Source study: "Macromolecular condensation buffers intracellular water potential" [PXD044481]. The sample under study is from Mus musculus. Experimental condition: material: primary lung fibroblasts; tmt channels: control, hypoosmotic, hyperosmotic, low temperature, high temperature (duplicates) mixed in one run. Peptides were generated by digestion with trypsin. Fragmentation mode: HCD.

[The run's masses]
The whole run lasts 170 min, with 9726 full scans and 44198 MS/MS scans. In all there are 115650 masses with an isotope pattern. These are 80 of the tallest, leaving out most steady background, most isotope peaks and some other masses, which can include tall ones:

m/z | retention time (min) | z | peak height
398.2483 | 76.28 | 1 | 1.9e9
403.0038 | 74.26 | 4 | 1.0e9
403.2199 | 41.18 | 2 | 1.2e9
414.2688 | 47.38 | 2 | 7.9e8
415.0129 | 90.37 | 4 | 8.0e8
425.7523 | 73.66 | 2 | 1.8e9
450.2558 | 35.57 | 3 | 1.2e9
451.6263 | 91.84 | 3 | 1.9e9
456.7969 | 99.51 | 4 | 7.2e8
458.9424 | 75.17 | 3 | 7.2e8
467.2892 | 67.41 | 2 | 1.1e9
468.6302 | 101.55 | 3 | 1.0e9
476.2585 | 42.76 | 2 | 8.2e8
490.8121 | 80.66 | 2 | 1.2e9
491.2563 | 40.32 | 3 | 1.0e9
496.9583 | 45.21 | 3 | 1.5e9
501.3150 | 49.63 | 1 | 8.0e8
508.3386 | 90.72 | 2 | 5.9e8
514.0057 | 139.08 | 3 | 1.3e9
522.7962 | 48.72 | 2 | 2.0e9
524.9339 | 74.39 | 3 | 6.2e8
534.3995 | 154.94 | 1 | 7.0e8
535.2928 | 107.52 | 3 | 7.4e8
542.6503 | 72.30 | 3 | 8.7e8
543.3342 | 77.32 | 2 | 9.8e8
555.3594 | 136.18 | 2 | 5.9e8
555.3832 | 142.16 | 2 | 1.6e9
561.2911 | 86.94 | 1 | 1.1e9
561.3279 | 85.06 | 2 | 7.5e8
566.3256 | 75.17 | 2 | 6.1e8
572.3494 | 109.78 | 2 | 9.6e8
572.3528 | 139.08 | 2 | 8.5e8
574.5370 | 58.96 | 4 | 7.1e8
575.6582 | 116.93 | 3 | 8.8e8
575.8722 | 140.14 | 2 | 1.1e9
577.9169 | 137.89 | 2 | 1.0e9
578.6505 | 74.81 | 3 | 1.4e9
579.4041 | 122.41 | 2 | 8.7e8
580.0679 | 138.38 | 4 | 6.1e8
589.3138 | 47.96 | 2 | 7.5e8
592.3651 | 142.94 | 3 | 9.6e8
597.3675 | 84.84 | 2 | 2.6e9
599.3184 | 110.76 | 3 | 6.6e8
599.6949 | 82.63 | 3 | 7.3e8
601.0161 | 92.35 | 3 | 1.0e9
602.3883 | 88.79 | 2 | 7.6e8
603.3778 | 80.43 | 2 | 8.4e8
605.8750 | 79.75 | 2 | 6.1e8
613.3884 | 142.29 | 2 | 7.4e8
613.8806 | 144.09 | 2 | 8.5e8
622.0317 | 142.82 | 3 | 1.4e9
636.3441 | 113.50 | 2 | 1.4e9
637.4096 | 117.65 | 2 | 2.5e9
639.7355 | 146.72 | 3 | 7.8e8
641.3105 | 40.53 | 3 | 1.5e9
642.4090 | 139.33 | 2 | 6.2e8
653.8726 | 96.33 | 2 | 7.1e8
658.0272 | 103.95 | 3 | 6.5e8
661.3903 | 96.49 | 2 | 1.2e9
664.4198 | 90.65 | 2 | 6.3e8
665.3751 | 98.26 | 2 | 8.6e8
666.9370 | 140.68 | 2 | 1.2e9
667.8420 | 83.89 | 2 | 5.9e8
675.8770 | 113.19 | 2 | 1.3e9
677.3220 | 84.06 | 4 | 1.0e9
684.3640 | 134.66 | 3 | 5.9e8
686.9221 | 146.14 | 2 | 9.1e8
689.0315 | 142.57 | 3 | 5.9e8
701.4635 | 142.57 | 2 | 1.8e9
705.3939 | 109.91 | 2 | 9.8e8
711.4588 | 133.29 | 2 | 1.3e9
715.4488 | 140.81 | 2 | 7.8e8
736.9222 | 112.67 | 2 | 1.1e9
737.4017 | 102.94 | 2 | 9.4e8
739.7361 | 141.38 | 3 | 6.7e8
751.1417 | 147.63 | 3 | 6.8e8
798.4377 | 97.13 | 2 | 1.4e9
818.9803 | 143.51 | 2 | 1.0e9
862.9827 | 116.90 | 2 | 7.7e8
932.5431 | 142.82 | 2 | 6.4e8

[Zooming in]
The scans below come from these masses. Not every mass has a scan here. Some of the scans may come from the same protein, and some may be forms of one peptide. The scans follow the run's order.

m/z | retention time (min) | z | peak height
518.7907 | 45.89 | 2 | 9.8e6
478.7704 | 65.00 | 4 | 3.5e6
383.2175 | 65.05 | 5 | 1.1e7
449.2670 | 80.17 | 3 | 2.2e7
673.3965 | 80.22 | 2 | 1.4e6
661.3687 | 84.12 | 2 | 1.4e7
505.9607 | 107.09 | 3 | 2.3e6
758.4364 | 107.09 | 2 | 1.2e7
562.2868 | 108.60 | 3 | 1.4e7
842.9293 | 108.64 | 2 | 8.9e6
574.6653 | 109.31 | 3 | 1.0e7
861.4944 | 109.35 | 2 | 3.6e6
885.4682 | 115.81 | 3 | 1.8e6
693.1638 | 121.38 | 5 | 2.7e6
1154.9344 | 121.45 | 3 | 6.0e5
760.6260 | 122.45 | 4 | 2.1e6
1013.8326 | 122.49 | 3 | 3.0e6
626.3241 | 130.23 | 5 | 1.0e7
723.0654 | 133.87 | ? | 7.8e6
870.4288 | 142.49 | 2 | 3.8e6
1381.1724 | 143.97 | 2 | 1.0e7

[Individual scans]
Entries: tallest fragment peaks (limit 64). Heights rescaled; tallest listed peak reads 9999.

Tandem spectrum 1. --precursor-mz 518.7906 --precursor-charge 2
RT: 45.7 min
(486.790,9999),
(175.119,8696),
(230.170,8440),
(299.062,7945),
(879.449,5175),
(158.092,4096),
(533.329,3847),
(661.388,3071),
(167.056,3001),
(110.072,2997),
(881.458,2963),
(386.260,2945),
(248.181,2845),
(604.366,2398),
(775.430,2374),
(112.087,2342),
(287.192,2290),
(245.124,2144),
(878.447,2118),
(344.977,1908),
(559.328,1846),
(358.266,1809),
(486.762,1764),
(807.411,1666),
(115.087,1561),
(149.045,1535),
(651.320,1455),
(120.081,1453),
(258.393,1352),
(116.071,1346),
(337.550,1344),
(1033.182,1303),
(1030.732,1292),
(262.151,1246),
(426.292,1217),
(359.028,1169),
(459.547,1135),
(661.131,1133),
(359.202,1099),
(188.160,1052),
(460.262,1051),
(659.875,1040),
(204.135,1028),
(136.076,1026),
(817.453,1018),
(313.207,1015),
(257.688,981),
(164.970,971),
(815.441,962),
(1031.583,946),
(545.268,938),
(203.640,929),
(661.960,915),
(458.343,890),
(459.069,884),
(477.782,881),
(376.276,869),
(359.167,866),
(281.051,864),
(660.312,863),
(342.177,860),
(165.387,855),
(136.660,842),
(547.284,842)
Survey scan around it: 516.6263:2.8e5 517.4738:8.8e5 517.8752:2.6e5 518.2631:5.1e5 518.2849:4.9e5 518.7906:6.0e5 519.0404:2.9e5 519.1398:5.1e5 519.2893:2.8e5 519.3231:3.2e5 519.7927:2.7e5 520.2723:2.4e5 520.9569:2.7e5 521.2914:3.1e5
Best hit: (tmt)-GVFAGNSR
Estimated confidence: confident, 99%
Lower-ranked matches: none close
What each peak is: y(1) = 175.119; y(2) = 262.151; y(6) = 651.320; b(1) = 287.192; b(2) = 386.260; b(3) = 533.329; b(4) = 604.366; b(5) = 661.388; b(6) = 775.430; y(1)-NH3 = 158.092; y(2)-NH3 = 245.124; y(3)-NH3 = 359.167; a(2) = 358.266; immonium R-NH3 = 112.087; immonium F = 120.081; intact tag = 230.170

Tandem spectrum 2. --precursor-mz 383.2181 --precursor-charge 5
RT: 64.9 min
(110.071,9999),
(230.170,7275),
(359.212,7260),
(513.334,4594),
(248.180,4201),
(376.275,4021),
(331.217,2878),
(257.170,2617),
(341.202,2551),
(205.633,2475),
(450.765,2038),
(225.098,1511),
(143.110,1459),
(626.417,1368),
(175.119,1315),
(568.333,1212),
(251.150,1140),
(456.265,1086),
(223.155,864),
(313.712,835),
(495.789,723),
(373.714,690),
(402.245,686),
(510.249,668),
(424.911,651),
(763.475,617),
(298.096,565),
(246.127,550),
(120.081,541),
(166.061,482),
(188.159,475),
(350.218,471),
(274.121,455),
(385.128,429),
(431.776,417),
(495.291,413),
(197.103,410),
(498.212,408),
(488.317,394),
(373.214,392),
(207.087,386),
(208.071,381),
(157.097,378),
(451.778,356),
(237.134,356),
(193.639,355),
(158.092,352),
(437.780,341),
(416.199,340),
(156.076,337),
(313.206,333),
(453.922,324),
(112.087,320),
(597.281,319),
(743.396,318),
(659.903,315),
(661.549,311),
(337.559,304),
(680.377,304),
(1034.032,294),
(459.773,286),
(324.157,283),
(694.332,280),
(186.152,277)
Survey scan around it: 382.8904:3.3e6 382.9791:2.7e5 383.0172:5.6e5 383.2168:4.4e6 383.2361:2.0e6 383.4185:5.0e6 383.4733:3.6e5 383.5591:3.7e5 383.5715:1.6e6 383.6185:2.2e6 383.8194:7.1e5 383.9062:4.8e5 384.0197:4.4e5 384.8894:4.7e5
Best hit: (tmt)-EPPSHC(cam)LVHLHK(tmt)
Estimated confidence: confident, 99%
Lower-ranked matches: none close
What each peak is: y(1) = 376.275; y(2) = 513.334; y(2)++ = 257.170; y(3) = 626.417; y(3)++ = 313.712; y(4) = 763.475; y(5)++ = 431.776; y(6)++ = 488.317; y(7)++ = 568.333; y(8)+++ = 424.911; y(9)++ = 680.377; y(9)+++ = 453.922; b(1) = 359.212; b(2) = 456.265; a(1) = 331.217; internal SH-CO = 197.103; internal SH-H2O = 207.087; internal HL-CO = 223.155; internal SH = 225.098; internal VH = 237.134; internal C(cam)L-CO = 246.127; internal HL = 251.150; internal C(cam)L = 274.121; internal HC(cam) = 298.096; internal LVH = 350.218; internal SHC(cam) = 385.128; internal SHC(cam)L = 498.212; internal HC(cam)LV = 510.249; internal PSHC(cam)LV = 694.332; immonium H = 110.071; intact tag = 230.170

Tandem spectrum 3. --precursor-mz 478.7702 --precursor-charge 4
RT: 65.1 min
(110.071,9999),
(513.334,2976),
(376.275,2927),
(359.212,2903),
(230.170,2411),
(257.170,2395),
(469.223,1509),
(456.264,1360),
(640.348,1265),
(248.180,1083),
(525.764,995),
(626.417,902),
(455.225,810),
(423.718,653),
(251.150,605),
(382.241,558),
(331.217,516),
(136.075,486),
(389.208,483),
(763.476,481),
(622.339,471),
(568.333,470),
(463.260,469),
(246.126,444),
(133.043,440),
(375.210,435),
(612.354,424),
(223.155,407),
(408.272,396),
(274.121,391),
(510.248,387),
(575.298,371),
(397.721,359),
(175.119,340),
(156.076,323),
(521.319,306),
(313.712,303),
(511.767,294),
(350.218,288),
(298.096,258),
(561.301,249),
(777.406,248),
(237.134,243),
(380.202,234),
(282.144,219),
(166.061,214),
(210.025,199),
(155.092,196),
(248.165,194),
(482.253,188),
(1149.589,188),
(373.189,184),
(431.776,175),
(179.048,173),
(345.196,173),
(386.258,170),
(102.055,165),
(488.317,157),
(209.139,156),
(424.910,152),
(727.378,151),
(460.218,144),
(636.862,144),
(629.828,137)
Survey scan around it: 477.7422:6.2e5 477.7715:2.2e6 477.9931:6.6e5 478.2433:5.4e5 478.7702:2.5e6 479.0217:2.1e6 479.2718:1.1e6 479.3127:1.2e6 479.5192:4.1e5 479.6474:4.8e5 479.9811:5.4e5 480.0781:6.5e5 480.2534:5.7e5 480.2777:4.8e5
The same neutral mass as scan 2, in a different charge state and at about the same time. Recurring here: scan 2's y(2)++, y(3), y(3)++, y(4), y(5)++, y(6)++, y(7)++ and y(8)+++.
Best hit: (tmt)-EPPSHC(cam)LVHLHK(tmt)
Estimated confidence: confident, 99%
Lower-ranked matches: none close
What each peak is: y(1) = 376.275; y(2) = 513.334; y(2)++ = 257.170; y(3) = 626.417; y(3)++ = 313.712; y(4) = 763.476; y(4)++ = 382.241; y(5)++ = 431.776; y(6)++ = 488.317; y(7)++ = 568.333; y(8)++ = 636.862; y(8)+++ = 424.910; b(1) = 359.212; b(2) = 456.264; b(4) = 640.348; b(5) = 777.406; b(5)++ = 389.208; b(6)++ = 469.223; b(7)++ = 525.764; b(8) = 1149.589; b(8)++ = 575.298; b(4)-H2O = 622.339; b(5)-H2O++ = 380.202; b(6)-H2O++ = 460.218; a(1) = 331.217; a(4) = 612.354; internal VH-CO = 209.139; internal HL-CO = 223.155; internal VH = 237.134; internal C(cam)L-CO = 246.126; internal HL = 251.150; internal C(cam)L = 274.121; internal PPS = 282.144; internal HC(cam) = 298.096; internal LVH = 350.218; internal C(cam)LV = 373.189; internal HC(cam)LV = 510.248; immonium E = 102.055; immonium H = 110.071; immonium C(cam) = 133.043; intact tag = 230.170

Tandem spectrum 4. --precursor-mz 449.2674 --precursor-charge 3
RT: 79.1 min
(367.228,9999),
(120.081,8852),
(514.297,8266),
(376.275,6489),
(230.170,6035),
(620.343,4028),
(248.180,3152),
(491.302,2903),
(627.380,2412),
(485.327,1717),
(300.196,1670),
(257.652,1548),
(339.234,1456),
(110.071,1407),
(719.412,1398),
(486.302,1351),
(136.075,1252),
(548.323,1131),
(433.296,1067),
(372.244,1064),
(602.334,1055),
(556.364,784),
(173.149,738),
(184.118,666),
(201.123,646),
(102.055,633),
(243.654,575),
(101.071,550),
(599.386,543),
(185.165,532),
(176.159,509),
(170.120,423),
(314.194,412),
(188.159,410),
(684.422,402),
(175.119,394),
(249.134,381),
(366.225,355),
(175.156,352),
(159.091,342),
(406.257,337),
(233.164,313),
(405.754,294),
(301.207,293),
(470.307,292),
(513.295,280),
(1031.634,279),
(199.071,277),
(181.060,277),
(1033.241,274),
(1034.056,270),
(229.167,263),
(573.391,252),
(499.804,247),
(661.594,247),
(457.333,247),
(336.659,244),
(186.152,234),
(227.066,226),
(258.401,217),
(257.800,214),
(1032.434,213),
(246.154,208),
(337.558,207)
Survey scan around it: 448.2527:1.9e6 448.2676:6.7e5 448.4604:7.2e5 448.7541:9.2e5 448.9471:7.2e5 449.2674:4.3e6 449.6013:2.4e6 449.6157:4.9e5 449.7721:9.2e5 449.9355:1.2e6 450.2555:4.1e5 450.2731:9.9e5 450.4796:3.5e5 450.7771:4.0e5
Best hit: (tmt)-HFLVEDK(tmt)
Estimated confidence: confident, 99%
Lower-ranked matches: none close
What each peak is: y(1) = 376.275; y(2) = 491.302; y(2)++ = 246.154; y(3) = 620.343; y(4) = 719.412; b(1) = 367.228; b(1)++ = 184.118; b(2) = 514.297; b(2)++ = 257.652; b(3) = 627.380; b(3)++ = 314.194; y(3)-H2O = 602.334; a(1) = 339.234; a(2) = 486.302; a(3) = 599.386; immonium E = 102.055; immonium H = 110.071; immonium F = 120.081; intact tag = 230.170

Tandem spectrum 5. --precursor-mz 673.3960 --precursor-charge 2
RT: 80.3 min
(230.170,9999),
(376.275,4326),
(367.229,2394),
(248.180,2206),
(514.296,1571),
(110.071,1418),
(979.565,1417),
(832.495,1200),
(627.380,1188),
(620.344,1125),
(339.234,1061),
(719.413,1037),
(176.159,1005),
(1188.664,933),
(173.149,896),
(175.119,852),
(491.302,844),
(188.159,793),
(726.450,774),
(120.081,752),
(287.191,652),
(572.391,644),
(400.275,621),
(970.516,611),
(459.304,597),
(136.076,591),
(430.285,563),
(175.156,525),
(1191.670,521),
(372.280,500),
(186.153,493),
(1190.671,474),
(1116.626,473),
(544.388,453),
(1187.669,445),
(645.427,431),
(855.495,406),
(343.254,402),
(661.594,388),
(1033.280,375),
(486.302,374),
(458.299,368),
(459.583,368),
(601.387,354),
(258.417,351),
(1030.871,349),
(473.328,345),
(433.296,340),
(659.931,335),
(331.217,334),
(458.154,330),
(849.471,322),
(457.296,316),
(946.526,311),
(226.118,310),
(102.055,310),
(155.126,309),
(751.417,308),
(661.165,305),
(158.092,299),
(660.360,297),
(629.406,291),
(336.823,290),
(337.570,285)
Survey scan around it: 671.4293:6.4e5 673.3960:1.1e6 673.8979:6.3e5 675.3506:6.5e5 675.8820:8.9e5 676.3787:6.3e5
Same neutral mass as scan 4, at another charge. The peaks in common include scan 4's b(1), b(2), b(3), y(1), y(2), y(3) and y(4).
Best hit: (tmt)-HFLVEDK(tmt)
Estimated confidence: confident, 99%
Lower-ranked matches: none close
What each peak is: y(1) = 376.275; y(2) = 491.302; y(3) = 620.344; y(4) = 719.413; y(5) = 832.495; y(6) = 979.565; b(1) = 367.229; b(2) = 514.296; b(3) = 627.380; b(4) = 726.450; b(5) = 855.495; b(6) = 970.516; a(1) = 339.234; a(2) = 486.302; immonium E = 102.055; immonium H = 110.071; immonium F = 120.081; intact tag = 230.170

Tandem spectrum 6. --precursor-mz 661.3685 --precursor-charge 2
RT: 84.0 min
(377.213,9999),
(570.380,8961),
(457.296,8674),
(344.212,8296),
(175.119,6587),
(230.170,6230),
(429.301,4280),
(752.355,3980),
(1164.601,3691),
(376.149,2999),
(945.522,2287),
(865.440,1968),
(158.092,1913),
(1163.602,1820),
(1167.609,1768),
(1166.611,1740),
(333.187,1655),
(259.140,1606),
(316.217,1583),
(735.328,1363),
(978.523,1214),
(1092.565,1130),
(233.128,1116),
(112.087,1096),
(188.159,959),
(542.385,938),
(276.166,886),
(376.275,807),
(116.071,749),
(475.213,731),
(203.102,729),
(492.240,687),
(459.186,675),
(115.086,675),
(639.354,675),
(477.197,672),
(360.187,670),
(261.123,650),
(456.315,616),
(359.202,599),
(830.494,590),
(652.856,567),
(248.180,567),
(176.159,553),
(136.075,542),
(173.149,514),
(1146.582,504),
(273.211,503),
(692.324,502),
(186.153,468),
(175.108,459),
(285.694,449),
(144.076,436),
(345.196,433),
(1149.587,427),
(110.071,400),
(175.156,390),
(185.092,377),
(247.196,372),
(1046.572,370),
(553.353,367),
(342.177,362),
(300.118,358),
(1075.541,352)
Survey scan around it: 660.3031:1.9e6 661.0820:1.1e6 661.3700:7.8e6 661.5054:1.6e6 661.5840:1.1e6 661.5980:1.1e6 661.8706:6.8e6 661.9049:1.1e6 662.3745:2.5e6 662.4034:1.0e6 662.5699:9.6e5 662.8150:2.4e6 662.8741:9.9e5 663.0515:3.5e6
Best hit: (tmt)-NILPYDTTR
Estimated confidence: confident, 99%
Lower-ranked matches: none close
What each peak is: y(1) = 175.119; y(2) = 276.166; y(3) = 377.213; y(4) = 492.240; y(6) = 752.355; y(7) = 865.440; y(8) = 978.523; b(1) = 344.212; b(2) = 457.296; b(3) = 570.380; b(5) = 830.494; b(6) = 945.522; b(7) = 1046.572; y(1)-NH3 = 158.092; y(2)-NH3 = 259.140; y(3)-H2O = 359.202; y(3)-NH3 = 360.187; y(4)-NH3 = 475.213; y(6)-NH3 = 735.328; b(3)-NH3 = 553.353; a(1) = 316.217; a(2) = 429.301; a(3) = 542.385; prec-NH3++ = 652.856; internal TT-CO = 175.108; internal TT-H2O = 185.092; internal TT = 203.102; internal PY-CO = 233.128; internal PY = 261.123; internal PYD = 376.149; internal PYDT = 477.197; immonium R-NH3 = 112.087; immonium Y = 136.075; intact tag = 230.170

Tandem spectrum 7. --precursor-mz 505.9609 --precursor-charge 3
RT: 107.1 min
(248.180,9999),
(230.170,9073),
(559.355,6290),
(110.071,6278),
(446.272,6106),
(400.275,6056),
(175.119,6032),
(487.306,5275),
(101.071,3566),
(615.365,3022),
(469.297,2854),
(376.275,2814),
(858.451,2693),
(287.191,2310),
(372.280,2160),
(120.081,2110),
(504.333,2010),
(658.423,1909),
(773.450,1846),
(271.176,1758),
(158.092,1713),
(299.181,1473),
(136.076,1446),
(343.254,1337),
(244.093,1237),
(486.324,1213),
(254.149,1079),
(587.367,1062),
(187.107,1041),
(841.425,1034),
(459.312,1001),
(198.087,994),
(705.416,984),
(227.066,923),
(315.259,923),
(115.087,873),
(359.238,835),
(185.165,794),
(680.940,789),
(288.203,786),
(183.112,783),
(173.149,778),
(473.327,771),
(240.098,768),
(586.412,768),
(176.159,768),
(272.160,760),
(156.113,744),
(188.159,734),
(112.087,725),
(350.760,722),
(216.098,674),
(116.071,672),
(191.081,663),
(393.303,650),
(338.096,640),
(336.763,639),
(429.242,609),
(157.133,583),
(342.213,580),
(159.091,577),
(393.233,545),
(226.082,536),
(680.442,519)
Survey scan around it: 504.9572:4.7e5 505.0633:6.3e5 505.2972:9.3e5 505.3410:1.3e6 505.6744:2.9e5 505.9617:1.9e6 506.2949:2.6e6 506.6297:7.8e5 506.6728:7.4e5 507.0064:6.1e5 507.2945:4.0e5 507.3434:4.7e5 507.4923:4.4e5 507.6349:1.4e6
Best hit: (tmt)-GLSQQDVISALR
Estimated confidence: confident, 99%
Lower-ranked matches: none close
What each peak is: y(1) = 175.119; y(2) = 288.203; y(3) = 359.238; y(4) = 446.272; y(5) = 559.355; y(6) = 658.423; y(7) = 773.450; b(1) = 287.191; b(2) = 400.275; b(3) = 487.306; b(4) = 615.365; b(6) = 858.451; y(1)-NH3 = 158.092; y(2)-NH3 = 271.176; y(3)-NH3 = 342.213; y(4)-NH3 = 429.242; b(3)-H2O = 469.297; b(6)-NH3 = 841.425; a(2) = 372.280; a(3) = 459.312; a(4) = 587.367; internal SQ-H2O = 198.087; internal SQ = 216.098; internal QD = 244.093; internal ISA-H2O = 254.149; internal ISA = 272.160; immonium Q = 101.071; immonium R-NH3 = 112.087; intact tag = 230.170

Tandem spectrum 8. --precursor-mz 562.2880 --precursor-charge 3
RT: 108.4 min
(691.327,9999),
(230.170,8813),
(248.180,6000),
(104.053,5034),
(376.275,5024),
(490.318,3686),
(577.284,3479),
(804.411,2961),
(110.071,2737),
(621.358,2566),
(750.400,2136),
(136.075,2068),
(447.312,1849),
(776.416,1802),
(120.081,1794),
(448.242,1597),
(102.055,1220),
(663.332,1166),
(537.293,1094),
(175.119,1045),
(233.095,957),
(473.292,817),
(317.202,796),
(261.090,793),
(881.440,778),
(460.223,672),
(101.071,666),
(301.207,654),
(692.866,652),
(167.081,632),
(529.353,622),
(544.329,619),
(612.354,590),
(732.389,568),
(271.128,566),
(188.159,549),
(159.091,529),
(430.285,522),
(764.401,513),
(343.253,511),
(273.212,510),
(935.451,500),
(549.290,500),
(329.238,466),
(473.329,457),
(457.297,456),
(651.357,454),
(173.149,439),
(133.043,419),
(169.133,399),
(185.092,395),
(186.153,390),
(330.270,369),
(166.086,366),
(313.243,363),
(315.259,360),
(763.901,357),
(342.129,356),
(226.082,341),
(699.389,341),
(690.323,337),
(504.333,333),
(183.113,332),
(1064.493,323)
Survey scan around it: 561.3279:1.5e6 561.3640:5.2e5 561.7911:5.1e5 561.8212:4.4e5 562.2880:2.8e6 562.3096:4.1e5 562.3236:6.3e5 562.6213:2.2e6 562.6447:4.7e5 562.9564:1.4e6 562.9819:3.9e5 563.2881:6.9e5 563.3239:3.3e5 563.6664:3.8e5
Best hit: (tmt)-SMENIMEMNK(tmt)
Estimated confidence: confident, 99%
Lower-ranked matches: none close
What each peak is: y(1) = 376.275; y(2) = 490.318; y(3) = 621.358; y(4) = 750.400; y(5) = 881.440; b(1) = 317.202; b(2) = 448.242; b(3) = 577.284; b(4) = 691.327; b(5) = 804.411; b(6) = 935.451; b(7) = 1064.493; y(2)-NH3 = 473.292; y(4)-H2O = 732.389; a(3) = 549.290; a(4) = 663.332; a(5) = 776.416; internal ME-CO = 233.095; internal ME = 261.090; immonium E = 102.055; immonium M = 104.053; intact tag = 230.170

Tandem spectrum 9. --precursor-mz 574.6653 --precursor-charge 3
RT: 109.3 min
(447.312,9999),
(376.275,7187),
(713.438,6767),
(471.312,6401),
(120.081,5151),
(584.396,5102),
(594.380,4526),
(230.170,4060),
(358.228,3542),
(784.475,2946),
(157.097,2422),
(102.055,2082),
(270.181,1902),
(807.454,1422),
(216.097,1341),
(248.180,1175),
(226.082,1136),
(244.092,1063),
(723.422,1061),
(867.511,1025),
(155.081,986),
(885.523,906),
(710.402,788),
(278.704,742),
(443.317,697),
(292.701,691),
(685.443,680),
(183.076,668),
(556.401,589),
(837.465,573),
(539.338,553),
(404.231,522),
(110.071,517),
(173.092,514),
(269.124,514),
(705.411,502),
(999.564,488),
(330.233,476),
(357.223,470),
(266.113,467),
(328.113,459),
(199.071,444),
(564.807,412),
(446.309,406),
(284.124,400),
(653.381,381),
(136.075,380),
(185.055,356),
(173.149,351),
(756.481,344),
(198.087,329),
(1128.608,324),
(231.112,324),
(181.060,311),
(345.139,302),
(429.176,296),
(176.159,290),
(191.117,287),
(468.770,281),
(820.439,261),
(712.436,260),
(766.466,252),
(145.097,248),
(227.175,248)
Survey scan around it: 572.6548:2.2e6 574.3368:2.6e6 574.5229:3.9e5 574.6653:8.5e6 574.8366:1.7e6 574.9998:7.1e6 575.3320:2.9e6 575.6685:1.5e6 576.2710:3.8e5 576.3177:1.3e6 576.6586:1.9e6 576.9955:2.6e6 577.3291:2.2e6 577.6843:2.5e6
Best hit: (tmt)-QLIEATNEFAK(tmt)
Estimated confidence: confident, 99%
Lower-ranked matches: none close
What each peak is: y(1) = 376.275; y(2) = 447.312; y(3) = 594.380; y(4) = 723.422; y(5) = 837.465; b(1) = 358.228; b(2) = 471.312; b(3) = 584.396; b(4) = 713.438; b(5) = 784.475; b(6) = 885.523; b(7) = 999.564; b(8) = 1128.608; y(4)-H2O = 705.411; y(5)-NH3 = 820.439; b(5)-H2O = 766.466; b(6)-H2O = 867.511; a(1) = 330.233; a(2) = 443.317; a(3) = 556.401; a(4) = 685.443; a(5) = 756.481; internal AT-CO = 145.097; internal AT-H2O = 155.081; internal AT = 173.092; internal TN-H2O = 198.087; internal TN = 216.097; internal NE-H2O = 226.082; internal LI = 227.175; internal NE = 244.092; internal TNE = 345.139; immonium E = 102.055; immonium F = 120.081; intact tag = 230.170

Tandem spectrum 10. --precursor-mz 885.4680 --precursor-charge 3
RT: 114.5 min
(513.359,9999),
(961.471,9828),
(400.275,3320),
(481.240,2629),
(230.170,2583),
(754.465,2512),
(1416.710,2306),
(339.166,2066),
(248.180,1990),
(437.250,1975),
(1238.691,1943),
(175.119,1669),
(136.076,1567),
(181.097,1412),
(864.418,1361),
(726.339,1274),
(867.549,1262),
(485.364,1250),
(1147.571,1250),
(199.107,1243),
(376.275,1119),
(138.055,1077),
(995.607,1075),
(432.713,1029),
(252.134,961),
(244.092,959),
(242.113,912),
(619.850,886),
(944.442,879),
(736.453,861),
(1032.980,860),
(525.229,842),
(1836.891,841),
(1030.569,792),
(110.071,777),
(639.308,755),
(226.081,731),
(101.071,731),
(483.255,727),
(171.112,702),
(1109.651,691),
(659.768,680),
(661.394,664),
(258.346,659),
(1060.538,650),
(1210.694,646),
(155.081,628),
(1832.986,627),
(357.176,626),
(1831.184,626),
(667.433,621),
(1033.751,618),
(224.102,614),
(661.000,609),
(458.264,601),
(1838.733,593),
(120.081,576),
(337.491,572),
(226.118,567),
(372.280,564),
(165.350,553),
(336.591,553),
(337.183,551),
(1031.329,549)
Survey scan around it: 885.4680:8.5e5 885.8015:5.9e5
Best hit: (tmt)-GLIPGSLQNEPTASVPPQSDVYR
Estimated confidence: confident, 99%
Lower-ranked matches: none close
What each peak is: y(1) = 175.119; y(3) = 437.250; y(5) = 639.308; y(7) = 864.418; y(7)++ = 432.713; y(8) = 961.471; y(8)++ = 481.240; y(9) = 1060.538; y(10) = 1147.571; y(13) = 1416.710; b(2) = 400.275; b(3) = 513.359; b(5) = 667.433; b(6) = 754.465; b(7) = 867.549; b(8) = 995.607; b(9) = 1109.651; b(10) = 1238.691; y(8)-NH3 = 944.442; b(6)-H2O = 736.453; a(2) = 372.280; a(3) = 485.364; a(10) = 1210.694; internal PG = 155.081; internal PT-CO = 171.112; internal PT-H2O = 181.097; internal PT = 199.107; internal PGS-H2O = 224.102; internal NE-H2O = 226.081; internal PQ = 226.118; internal PGS = 242.113; internal NE = 244.092; internal PTAS = 357.176; internal PGSLQ = 483.255; internal PPQSD = 525.229; immonium Q = 101.071; immonium Y = 136.076; intact tag = 230.170

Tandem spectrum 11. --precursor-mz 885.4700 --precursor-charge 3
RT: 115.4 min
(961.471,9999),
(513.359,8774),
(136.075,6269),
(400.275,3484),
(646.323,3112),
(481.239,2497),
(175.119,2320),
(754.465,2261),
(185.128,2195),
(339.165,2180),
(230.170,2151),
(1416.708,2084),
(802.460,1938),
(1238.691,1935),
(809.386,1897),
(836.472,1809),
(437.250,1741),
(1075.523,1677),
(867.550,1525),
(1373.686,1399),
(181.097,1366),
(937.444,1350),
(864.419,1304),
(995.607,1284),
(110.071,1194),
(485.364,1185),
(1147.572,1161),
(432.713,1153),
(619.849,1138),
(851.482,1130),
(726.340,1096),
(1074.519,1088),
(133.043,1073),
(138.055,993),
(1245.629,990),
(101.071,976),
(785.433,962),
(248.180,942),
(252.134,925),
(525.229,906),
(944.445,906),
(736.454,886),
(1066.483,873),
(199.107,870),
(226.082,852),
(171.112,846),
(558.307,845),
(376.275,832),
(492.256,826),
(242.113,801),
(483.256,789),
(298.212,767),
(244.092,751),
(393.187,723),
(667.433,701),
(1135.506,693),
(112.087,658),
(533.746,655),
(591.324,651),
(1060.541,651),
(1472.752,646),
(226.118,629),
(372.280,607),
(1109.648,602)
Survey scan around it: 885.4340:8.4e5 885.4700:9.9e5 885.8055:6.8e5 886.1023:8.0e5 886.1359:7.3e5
The same precursor as scan 10. Recurring here: that scan's y(3), y(7), y(7)++, y(8), y(8)++, y(9), y(10) and y(13).
Best hit: (tmt)-GLIPGSLQNEPTASVPPQSDVYR
Estimated confidence: confident, 99%
Lower-ranked matches: none close
What each peak is: y(1) = 175.119; y(3) = 437.250; y(7) = 864.419; y(7)++ = 432.713; y(8) = 961.471; y(8)++ = 481.239; y(9) = 1060.541; y(10) = 1147.572; y(13) = 1416.708; b(2) = 400.275; b(3) = 513.359; b(5) = 667.433; b(6) = 754.465; b(7) = 867.550; b(8) = 995.607; b(9) = 1109.648; b(10) = 1238.691; y(8)-NH3 = 944.445; b(6)-H2O = 736.454; a(2) = 372.280; a(3) = 485.364; internal PT-CO = 171.112; internal PT-H2O = 181.097; internal PT = 199.107; internal NE-H2O = 226.082; internal PQ = 226.118; internal PGS = 242.113; internal NE = 244.092; internal PGSLQ = 483.256; internal PPQSD = 525.229; immonium Q = 101.071; immonium R-NH3 = 112.087; immonium Y = 136.075; intact tag = 230.170

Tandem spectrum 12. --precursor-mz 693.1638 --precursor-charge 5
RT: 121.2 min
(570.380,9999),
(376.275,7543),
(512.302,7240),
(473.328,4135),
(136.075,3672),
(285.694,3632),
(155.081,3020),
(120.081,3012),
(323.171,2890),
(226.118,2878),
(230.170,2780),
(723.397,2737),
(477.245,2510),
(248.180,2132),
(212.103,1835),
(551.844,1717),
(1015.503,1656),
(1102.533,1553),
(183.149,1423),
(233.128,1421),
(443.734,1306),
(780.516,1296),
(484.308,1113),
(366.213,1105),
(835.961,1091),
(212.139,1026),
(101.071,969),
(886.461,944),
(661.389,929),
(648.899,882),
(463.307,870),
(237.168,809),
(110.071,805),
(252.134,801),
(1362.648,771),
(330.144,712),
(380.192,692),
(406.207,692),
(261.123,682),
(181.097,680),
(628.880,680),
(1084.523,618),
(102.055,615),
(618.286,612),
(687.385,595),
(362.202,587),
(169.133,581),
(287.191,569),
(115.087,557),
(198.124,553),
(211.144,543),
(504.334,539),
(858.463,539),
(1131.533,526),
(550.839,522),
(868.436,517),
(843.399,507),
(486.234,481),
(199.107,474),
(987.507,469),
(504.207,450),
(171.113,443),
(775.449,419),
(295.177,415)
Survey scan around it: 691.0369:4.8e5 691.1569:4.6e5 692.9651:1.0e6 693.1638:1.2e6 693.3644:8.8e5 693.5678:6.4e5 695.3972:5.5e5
Best hit: (tmt)-GPQPNYESPYPGAPTFGSQPGPPQPLPPK(tmt) picked at isotope +1
Estimated confidence: probable, 90%
Lower-ranked matches: none close
What each peak is: y(1) = 376.275; y(2) = 473.328; y(2)++ = 237.168; y(3) = 570.380; y(3)++ = 285.694; y(5) = 780.516; y(8)++ = 551.844; y(10)++ = 628.880; b(1) = 287.191; b(3) = 512.302; b(5) = 723.397; b(6) = 886.461; b(7) = 1015.503; b(8) = 1102.533; b(10) = 1362.648; b(8)-H2O = 1084.523; a(3) = 484.308; a(6) = 858.463; a(7) = 987.507; internal PG = 155.081; internal PT-CO = 171.113; internal PT-H2O = 181.097; internal PL-CO = 183.149; internal PQ-CO = 198.124; internal PT = 199.107; internal PL = 211.144; internal PN = 212.103; internal PQ = 226.118; internal PY-CO = 233.128; internal PGP = 252.134; internal PY = 261.123; internal PQP = 323.171; internal QPGP = 380.192; internal PGPPQ = 477.245; internal PYPGA = 486.234; internal PNYE = 504.207; internal PTFGSQ = 618.286; immonium Q = 101.071; immonium E = 102.055; immonium F = 120.081; immonium Y = 136.075; intact tag = 230.170

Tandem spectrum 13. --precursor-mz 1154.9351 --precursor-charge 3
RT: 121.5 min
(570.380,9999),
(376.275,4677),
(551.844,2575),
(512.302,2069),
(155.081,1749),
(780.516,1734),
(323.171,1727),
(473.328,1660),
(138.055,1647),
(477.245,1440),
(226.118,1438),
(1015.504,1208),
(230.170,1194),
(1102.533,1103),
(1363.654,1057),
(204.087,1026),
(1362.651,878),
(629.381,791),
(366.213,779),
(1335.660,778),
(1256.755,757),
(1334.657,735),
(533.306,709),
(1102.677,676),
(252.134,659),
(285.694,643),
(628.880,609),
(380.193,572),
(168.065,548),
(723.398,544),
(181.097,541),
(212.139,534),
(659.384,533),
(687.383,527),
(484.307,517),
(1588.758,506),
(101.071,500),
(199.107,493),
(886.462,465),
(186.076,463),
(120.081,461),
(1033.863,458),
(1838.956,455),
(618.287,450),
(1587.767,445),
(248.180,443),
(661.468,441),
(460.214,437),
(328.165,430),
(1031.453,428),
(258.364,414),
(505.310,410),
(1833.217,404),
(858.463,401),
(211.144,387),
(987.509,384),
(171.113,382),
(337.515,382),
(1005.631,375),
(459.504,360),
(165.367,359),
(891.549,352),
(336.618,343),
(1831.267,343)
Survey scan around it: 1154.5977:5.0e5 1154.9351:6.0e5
Best hit: (tmt)-GPQPNYESPYPGAPTFGSQPGPPQPLPPK(tmt) picked at isotope +2
Estimated confidence: probable, 95%
Lower-ranked matches: none close
What each peak is: y(1) = 376.275; y(2) = 473.328; y(3) = 570.380; y(3)++ = 285.694; y(5) = 780.516; y(7) = 1005.631; y(8) = 1102.677; y(8)++ = 551.844; y(10) = 1256.755; y(10)++ = 628.880; b(3) = 512.302; b(5) = 723.398; b(6) = 886.462; b(7) = 1015.504; b(8) = 1102.533; b(10) = 1362.651; b(13) = 1587.767; y(6)-NH3 = 891.549; a(3) = 484.307; a(6) = 858.463; a(7) = 987.509; a(10) = 1334.657; internal PG = 155.081; internal PT-CO = 171.113; internal PT-H2O = 181.097; internal PT = 199.107; internal PL = 211.144; internal PQ = 226.118; internal PGP = 252.134; internal PQP = 323.171; internal QPGP = 380.193; internal PGPPQ = 477.245; internal PPQPL = 533.306; internal PTFGSQ = 618.287; immonium Q = 101.071; immonium F = 120.081; intact tag = 230.170; y(10)++ M+1 = 629.381; a(10) M+1 = 1335.660; b(10) M+1 = 1363.654; b(13) M+1 = 1588.758

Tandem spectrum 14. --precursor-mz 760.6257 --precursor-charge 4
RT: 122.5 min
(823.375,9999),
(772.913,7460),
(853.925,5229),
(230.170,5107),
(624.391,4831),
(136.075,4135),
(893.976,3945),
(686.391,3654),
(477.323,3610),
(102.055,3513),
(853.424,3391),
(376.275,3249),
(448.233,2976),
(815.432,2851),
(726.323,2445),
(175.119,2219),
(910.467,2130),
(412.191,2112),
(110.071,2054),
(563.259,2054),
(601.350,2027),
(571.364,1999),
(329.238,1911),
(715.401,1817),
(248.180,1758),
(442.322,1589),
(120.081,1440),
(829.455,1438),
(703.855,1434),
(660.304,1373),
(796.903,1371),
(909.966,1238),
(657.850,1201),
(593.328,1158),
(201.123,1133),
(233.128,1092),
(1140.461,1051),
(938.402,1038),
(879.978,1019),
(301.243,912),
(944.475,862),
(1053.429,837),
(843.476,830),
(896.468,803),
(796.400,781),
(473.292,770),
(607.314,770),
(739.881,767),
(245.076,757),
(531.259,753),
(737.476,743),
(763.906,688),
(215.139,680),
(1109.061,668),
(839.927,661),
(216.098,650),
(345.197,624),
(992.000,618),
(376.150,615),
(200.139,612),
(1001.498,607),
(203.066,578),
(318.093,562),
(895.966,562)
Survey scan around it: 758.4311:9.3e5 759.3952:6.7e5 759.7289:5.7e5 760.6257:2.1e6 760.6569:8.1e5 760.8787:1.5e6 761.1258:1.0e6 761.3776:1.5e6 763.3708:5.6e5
Best hit: (tmt)-VLEDEEGAK(tmt)DIELSDDPYDC(cam)IR
Estimated confidence: confident, 99%
Lower-ranked matches: none close
What each peak is: y(1) = 175.119; y(3) = 448.233; y(4) = 563.259; y(5) = 726.323; y(6) = 823.375; y(6)++ = 412.191; y(7) = 938.402; y(8) = 1053.429; y(9) = 1140.461; b(1) = 329.238; b(2) = 442.322; b(3) = 571.364; b(4) = 686.391; b(5) = 815.432; b(6) = 944.475; b(7) = 1001.498; b(9)++ = 715.401; b(10)++ = 772.913; b(11)++ = 829.455; b(12)++ = 893.976; b(16)++ = 1109.061; b(10)-H2O++ = 763.906; a(1) = 301.243; internal LS = 201.123; internal SD = 203.066; internal ED = 245.076; internal SDD = 318.093; internal DPY = 376.150; internal K(tmt)D = 473.292; internal GAK(tmt)D = 601.350; immonium E = 102.055; immonium Y = 136.075; intact tag = 230.170

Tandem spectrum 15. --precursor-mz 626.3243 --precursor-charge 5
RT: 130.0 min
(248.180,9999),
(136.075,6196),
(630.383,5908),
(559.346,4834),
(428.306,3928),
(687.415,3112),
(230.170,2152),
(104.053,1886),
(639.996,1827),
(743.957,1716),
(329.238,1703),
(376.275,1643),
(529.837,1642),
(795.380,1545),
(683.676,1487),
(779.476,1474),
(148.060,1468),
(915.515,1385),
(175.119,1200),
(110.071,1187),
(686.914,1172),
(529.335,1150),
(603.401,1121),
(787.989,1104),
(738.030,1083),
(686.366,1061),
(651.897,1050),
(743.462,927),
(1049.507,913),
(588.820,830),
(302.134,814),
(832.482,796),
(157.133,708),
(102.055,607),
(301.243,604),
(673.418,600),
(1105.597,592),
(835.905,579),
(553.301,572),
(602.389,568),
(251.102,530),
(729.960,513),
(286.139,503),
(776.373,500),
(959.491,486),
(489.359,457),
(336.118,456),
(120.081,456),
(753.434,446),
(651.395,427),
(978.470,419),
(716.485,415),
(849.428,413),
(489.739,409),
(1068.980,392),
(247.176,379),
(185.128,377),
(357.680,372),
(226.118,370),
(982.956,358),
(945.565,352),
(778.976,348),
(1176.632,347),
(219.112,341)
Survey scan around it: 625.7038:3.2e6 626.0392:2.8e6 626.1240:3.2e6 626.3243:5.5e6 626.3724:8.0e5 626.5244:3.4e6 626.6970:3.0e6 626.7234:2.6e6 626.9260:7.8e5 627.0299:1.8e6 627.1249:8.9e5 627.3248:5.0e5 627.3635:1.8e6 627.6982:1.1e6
Best hit: (tmt)-DK(tmt)YRHPEC(cam)FVC(cam)ADC(cam)NLNLK(tmt) picked at isotope +1
Estimated confidence: likely, 70%
Lower-ranked matches: none close
What each peak is: y(1) = 376.275; y(2) = 489.359; y(3) = 603.401; y(4) = 716.485; y(7) = 1105.597; y(7)++ = 553.301; y(8) = 1176.632; y(8)++ = 588.820; immonium E = 102.055; immonium H = 110.071; immonium F = 120.081; immonium Y = 136.075; intact tag = 230.170

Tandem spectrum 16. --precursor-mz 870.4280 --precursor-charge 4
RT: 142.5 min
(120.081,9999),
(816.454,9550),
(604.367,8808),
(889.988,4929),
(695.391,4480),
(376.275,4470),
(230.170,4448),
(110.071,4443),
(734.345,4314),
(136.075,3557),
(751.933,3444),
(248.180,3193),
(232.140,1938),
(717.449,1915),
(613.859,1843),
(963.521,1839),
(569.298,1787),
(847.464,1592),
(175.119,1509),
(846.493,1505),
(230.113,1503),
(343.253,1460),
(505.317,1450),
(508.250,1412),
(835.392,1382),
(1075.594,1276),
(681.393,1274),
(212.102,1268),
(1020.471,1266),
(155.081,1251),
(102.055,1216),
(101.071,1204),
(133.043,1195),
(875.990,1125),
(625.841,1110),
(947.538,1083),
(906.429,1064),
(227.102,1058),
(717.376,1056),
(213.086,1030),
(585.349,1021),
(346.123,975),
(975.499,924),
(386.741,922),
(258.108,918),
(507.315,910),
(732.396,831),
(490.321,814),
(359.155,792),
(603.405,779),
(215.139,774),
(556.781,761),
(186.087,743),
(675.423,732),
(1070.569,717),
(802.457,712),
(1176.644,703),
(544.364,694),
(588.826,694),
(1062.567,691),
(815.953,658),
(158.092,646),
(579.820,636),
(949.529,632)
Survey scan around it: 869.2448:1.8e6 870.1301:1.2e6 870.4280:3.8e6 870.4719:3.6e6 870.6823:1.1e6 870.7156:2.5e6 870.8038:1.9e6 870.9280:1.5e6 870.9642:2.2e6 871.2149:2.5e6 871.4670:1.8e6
Best hit: (tmt)-LEK(tmt)PNEGYLEFFVDC(cam)SANATPEFEGR picked at isotope +1
Estimated confidence: confident, 98%
Lower-ranked matches: none close
What each peak is: y(1) = 175.119; y(2) = 232.140; y(4) = 508.250; y(6) = 734.345; y(7) = 835.392; y(8) = 906.429; y(9) = 1020.471; b(1) = 343.253; b(6)++ = 585.349; b(7)++ = 613.859; b(8)++ = 695.391; b(9)++ = 751.933; b(10)++ = 816.454; b(11)++ = 889.988; b(12)++ = 963.521; b(14)++ = 1070.569; y(1)-NH3 = 158.092; internal AN = 186.087; internal PN = 212.102; internal PE = 227.102; immonium E = 102.055; immonium F = 120.081; immonium C(cam) = 133.043; immonium Y = 136.075; intact tag = 230.170

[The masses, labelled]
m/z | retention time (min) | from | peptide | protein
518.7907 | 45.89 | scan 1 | (tmt)-GVFAGNSR | Ppox
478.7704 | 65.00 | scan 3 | (tmt)-EPPSHC(cam)LVHLHK(tmt) | Ppox
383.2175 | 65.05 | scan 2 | (tmt)-EPPSHC(cam)LVHLHK(tmt) | Ppox
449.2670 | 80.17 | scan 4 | (tmt)-HFLVEDK(tmt) | Sec24c
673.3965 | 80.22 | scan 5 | (tmt)-HFLVEDK(tmt) | Sec24c
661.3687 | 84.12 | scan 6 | (tmt)-NILPYDTTR | Ptpn13
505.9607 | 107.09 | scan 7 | (tmt)-GLSQQDVISALR | Ptpn13
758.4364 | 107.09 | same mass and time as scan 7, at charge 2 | (tmt)-GLSQQDVISALR | Ptpn13
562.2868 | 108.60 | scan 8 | (tmt)-SMENIMEMNK(tmt) | Dlg1
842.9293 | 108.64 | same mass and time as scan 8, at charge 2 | (tmt)-SMENIMEMNK(tmt) | Dlg1
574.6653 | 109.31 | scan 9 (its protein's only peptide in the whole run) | (tmt)-QLIEATNEFAK(tmt) | Ccdc90b (rests on one peptide)
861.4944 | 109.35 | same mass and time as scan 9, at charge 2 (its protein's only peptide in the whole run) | (tmt)-QLIEATNEFAK(tmt) | Ccdc90b (rests on one peptide)
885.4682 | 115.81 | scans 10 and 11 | (tmt)-GLIPGSLQNEPTASVPPQSDVYR | Pdlim3
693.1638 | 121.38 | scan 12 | (tmt)-GPQPNYESPYPGAPTFGSQPGPPQPLPPK(tmt) picked at isotope +1 | Sec24c
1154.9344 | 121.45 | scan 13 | (tmt)-GPQPNYESPYPGAPTFGSQPGPPQPLPPK(tmt) picked at isotope +2 | Sec24c
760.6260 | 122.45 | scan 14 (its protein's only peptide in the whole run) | (tmt)-VLEDEEGAK(tmt)DIELSDDPYDC(cam)IR | Exosc7 (rests on one peptide)
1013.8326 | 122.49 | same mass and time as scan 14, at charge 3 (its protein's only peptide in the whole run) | (tmt)-VLEDEEGAK(tmt)DIELSDDPYDC(cam)IR | Exosc7 (rests on one peptide)
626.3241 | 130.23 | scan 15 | (tmt)-DK(tmt)YRHPEC(cam)FVC(cam)ADC(cam)NLNLK(tmt) picked at isotope +1 (uncertain) | Pdlim3, if the peptide is right
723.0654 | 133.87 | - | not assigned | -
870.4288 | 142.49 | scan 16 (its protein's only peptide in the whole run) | (tmt)-LEK(tmt)PNEGYLEFFVDC(cam)SANATPEFEGR picked at isotope +1 | Exosc7 (rests on one peptide)
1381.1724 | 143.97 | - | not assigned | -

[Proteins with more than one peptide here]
- Scans 1, 2 and 3: 2 peptides of Protoporphyrinogen oxidase (Ppox, P51175). These scans cover residues 169-176 and 405-416 of its 477 residues.
- Scans 4, 5, 12 and 13: 2 peptides of SEC24 homolog C, COPII coat complex component (Sec24c, G3X972). These scans cover residues 293-321 and 1066-1072 of its 1096 residues.
- Scans 6 and 7: 2 peptides of Tyrosine-protein phosphatase non-receptor type 13 (Ptpn13, Q64512). These scans cover residues 1554-1565 and 2212-2220 of its 2453 residues.
- Scans 14 and 16: 2 peptides of Exosome complex exonuclease RRP42 (Exosc7, Q9D0M0). These scans cover residues 71-96 and 170-191 of its 291 residues.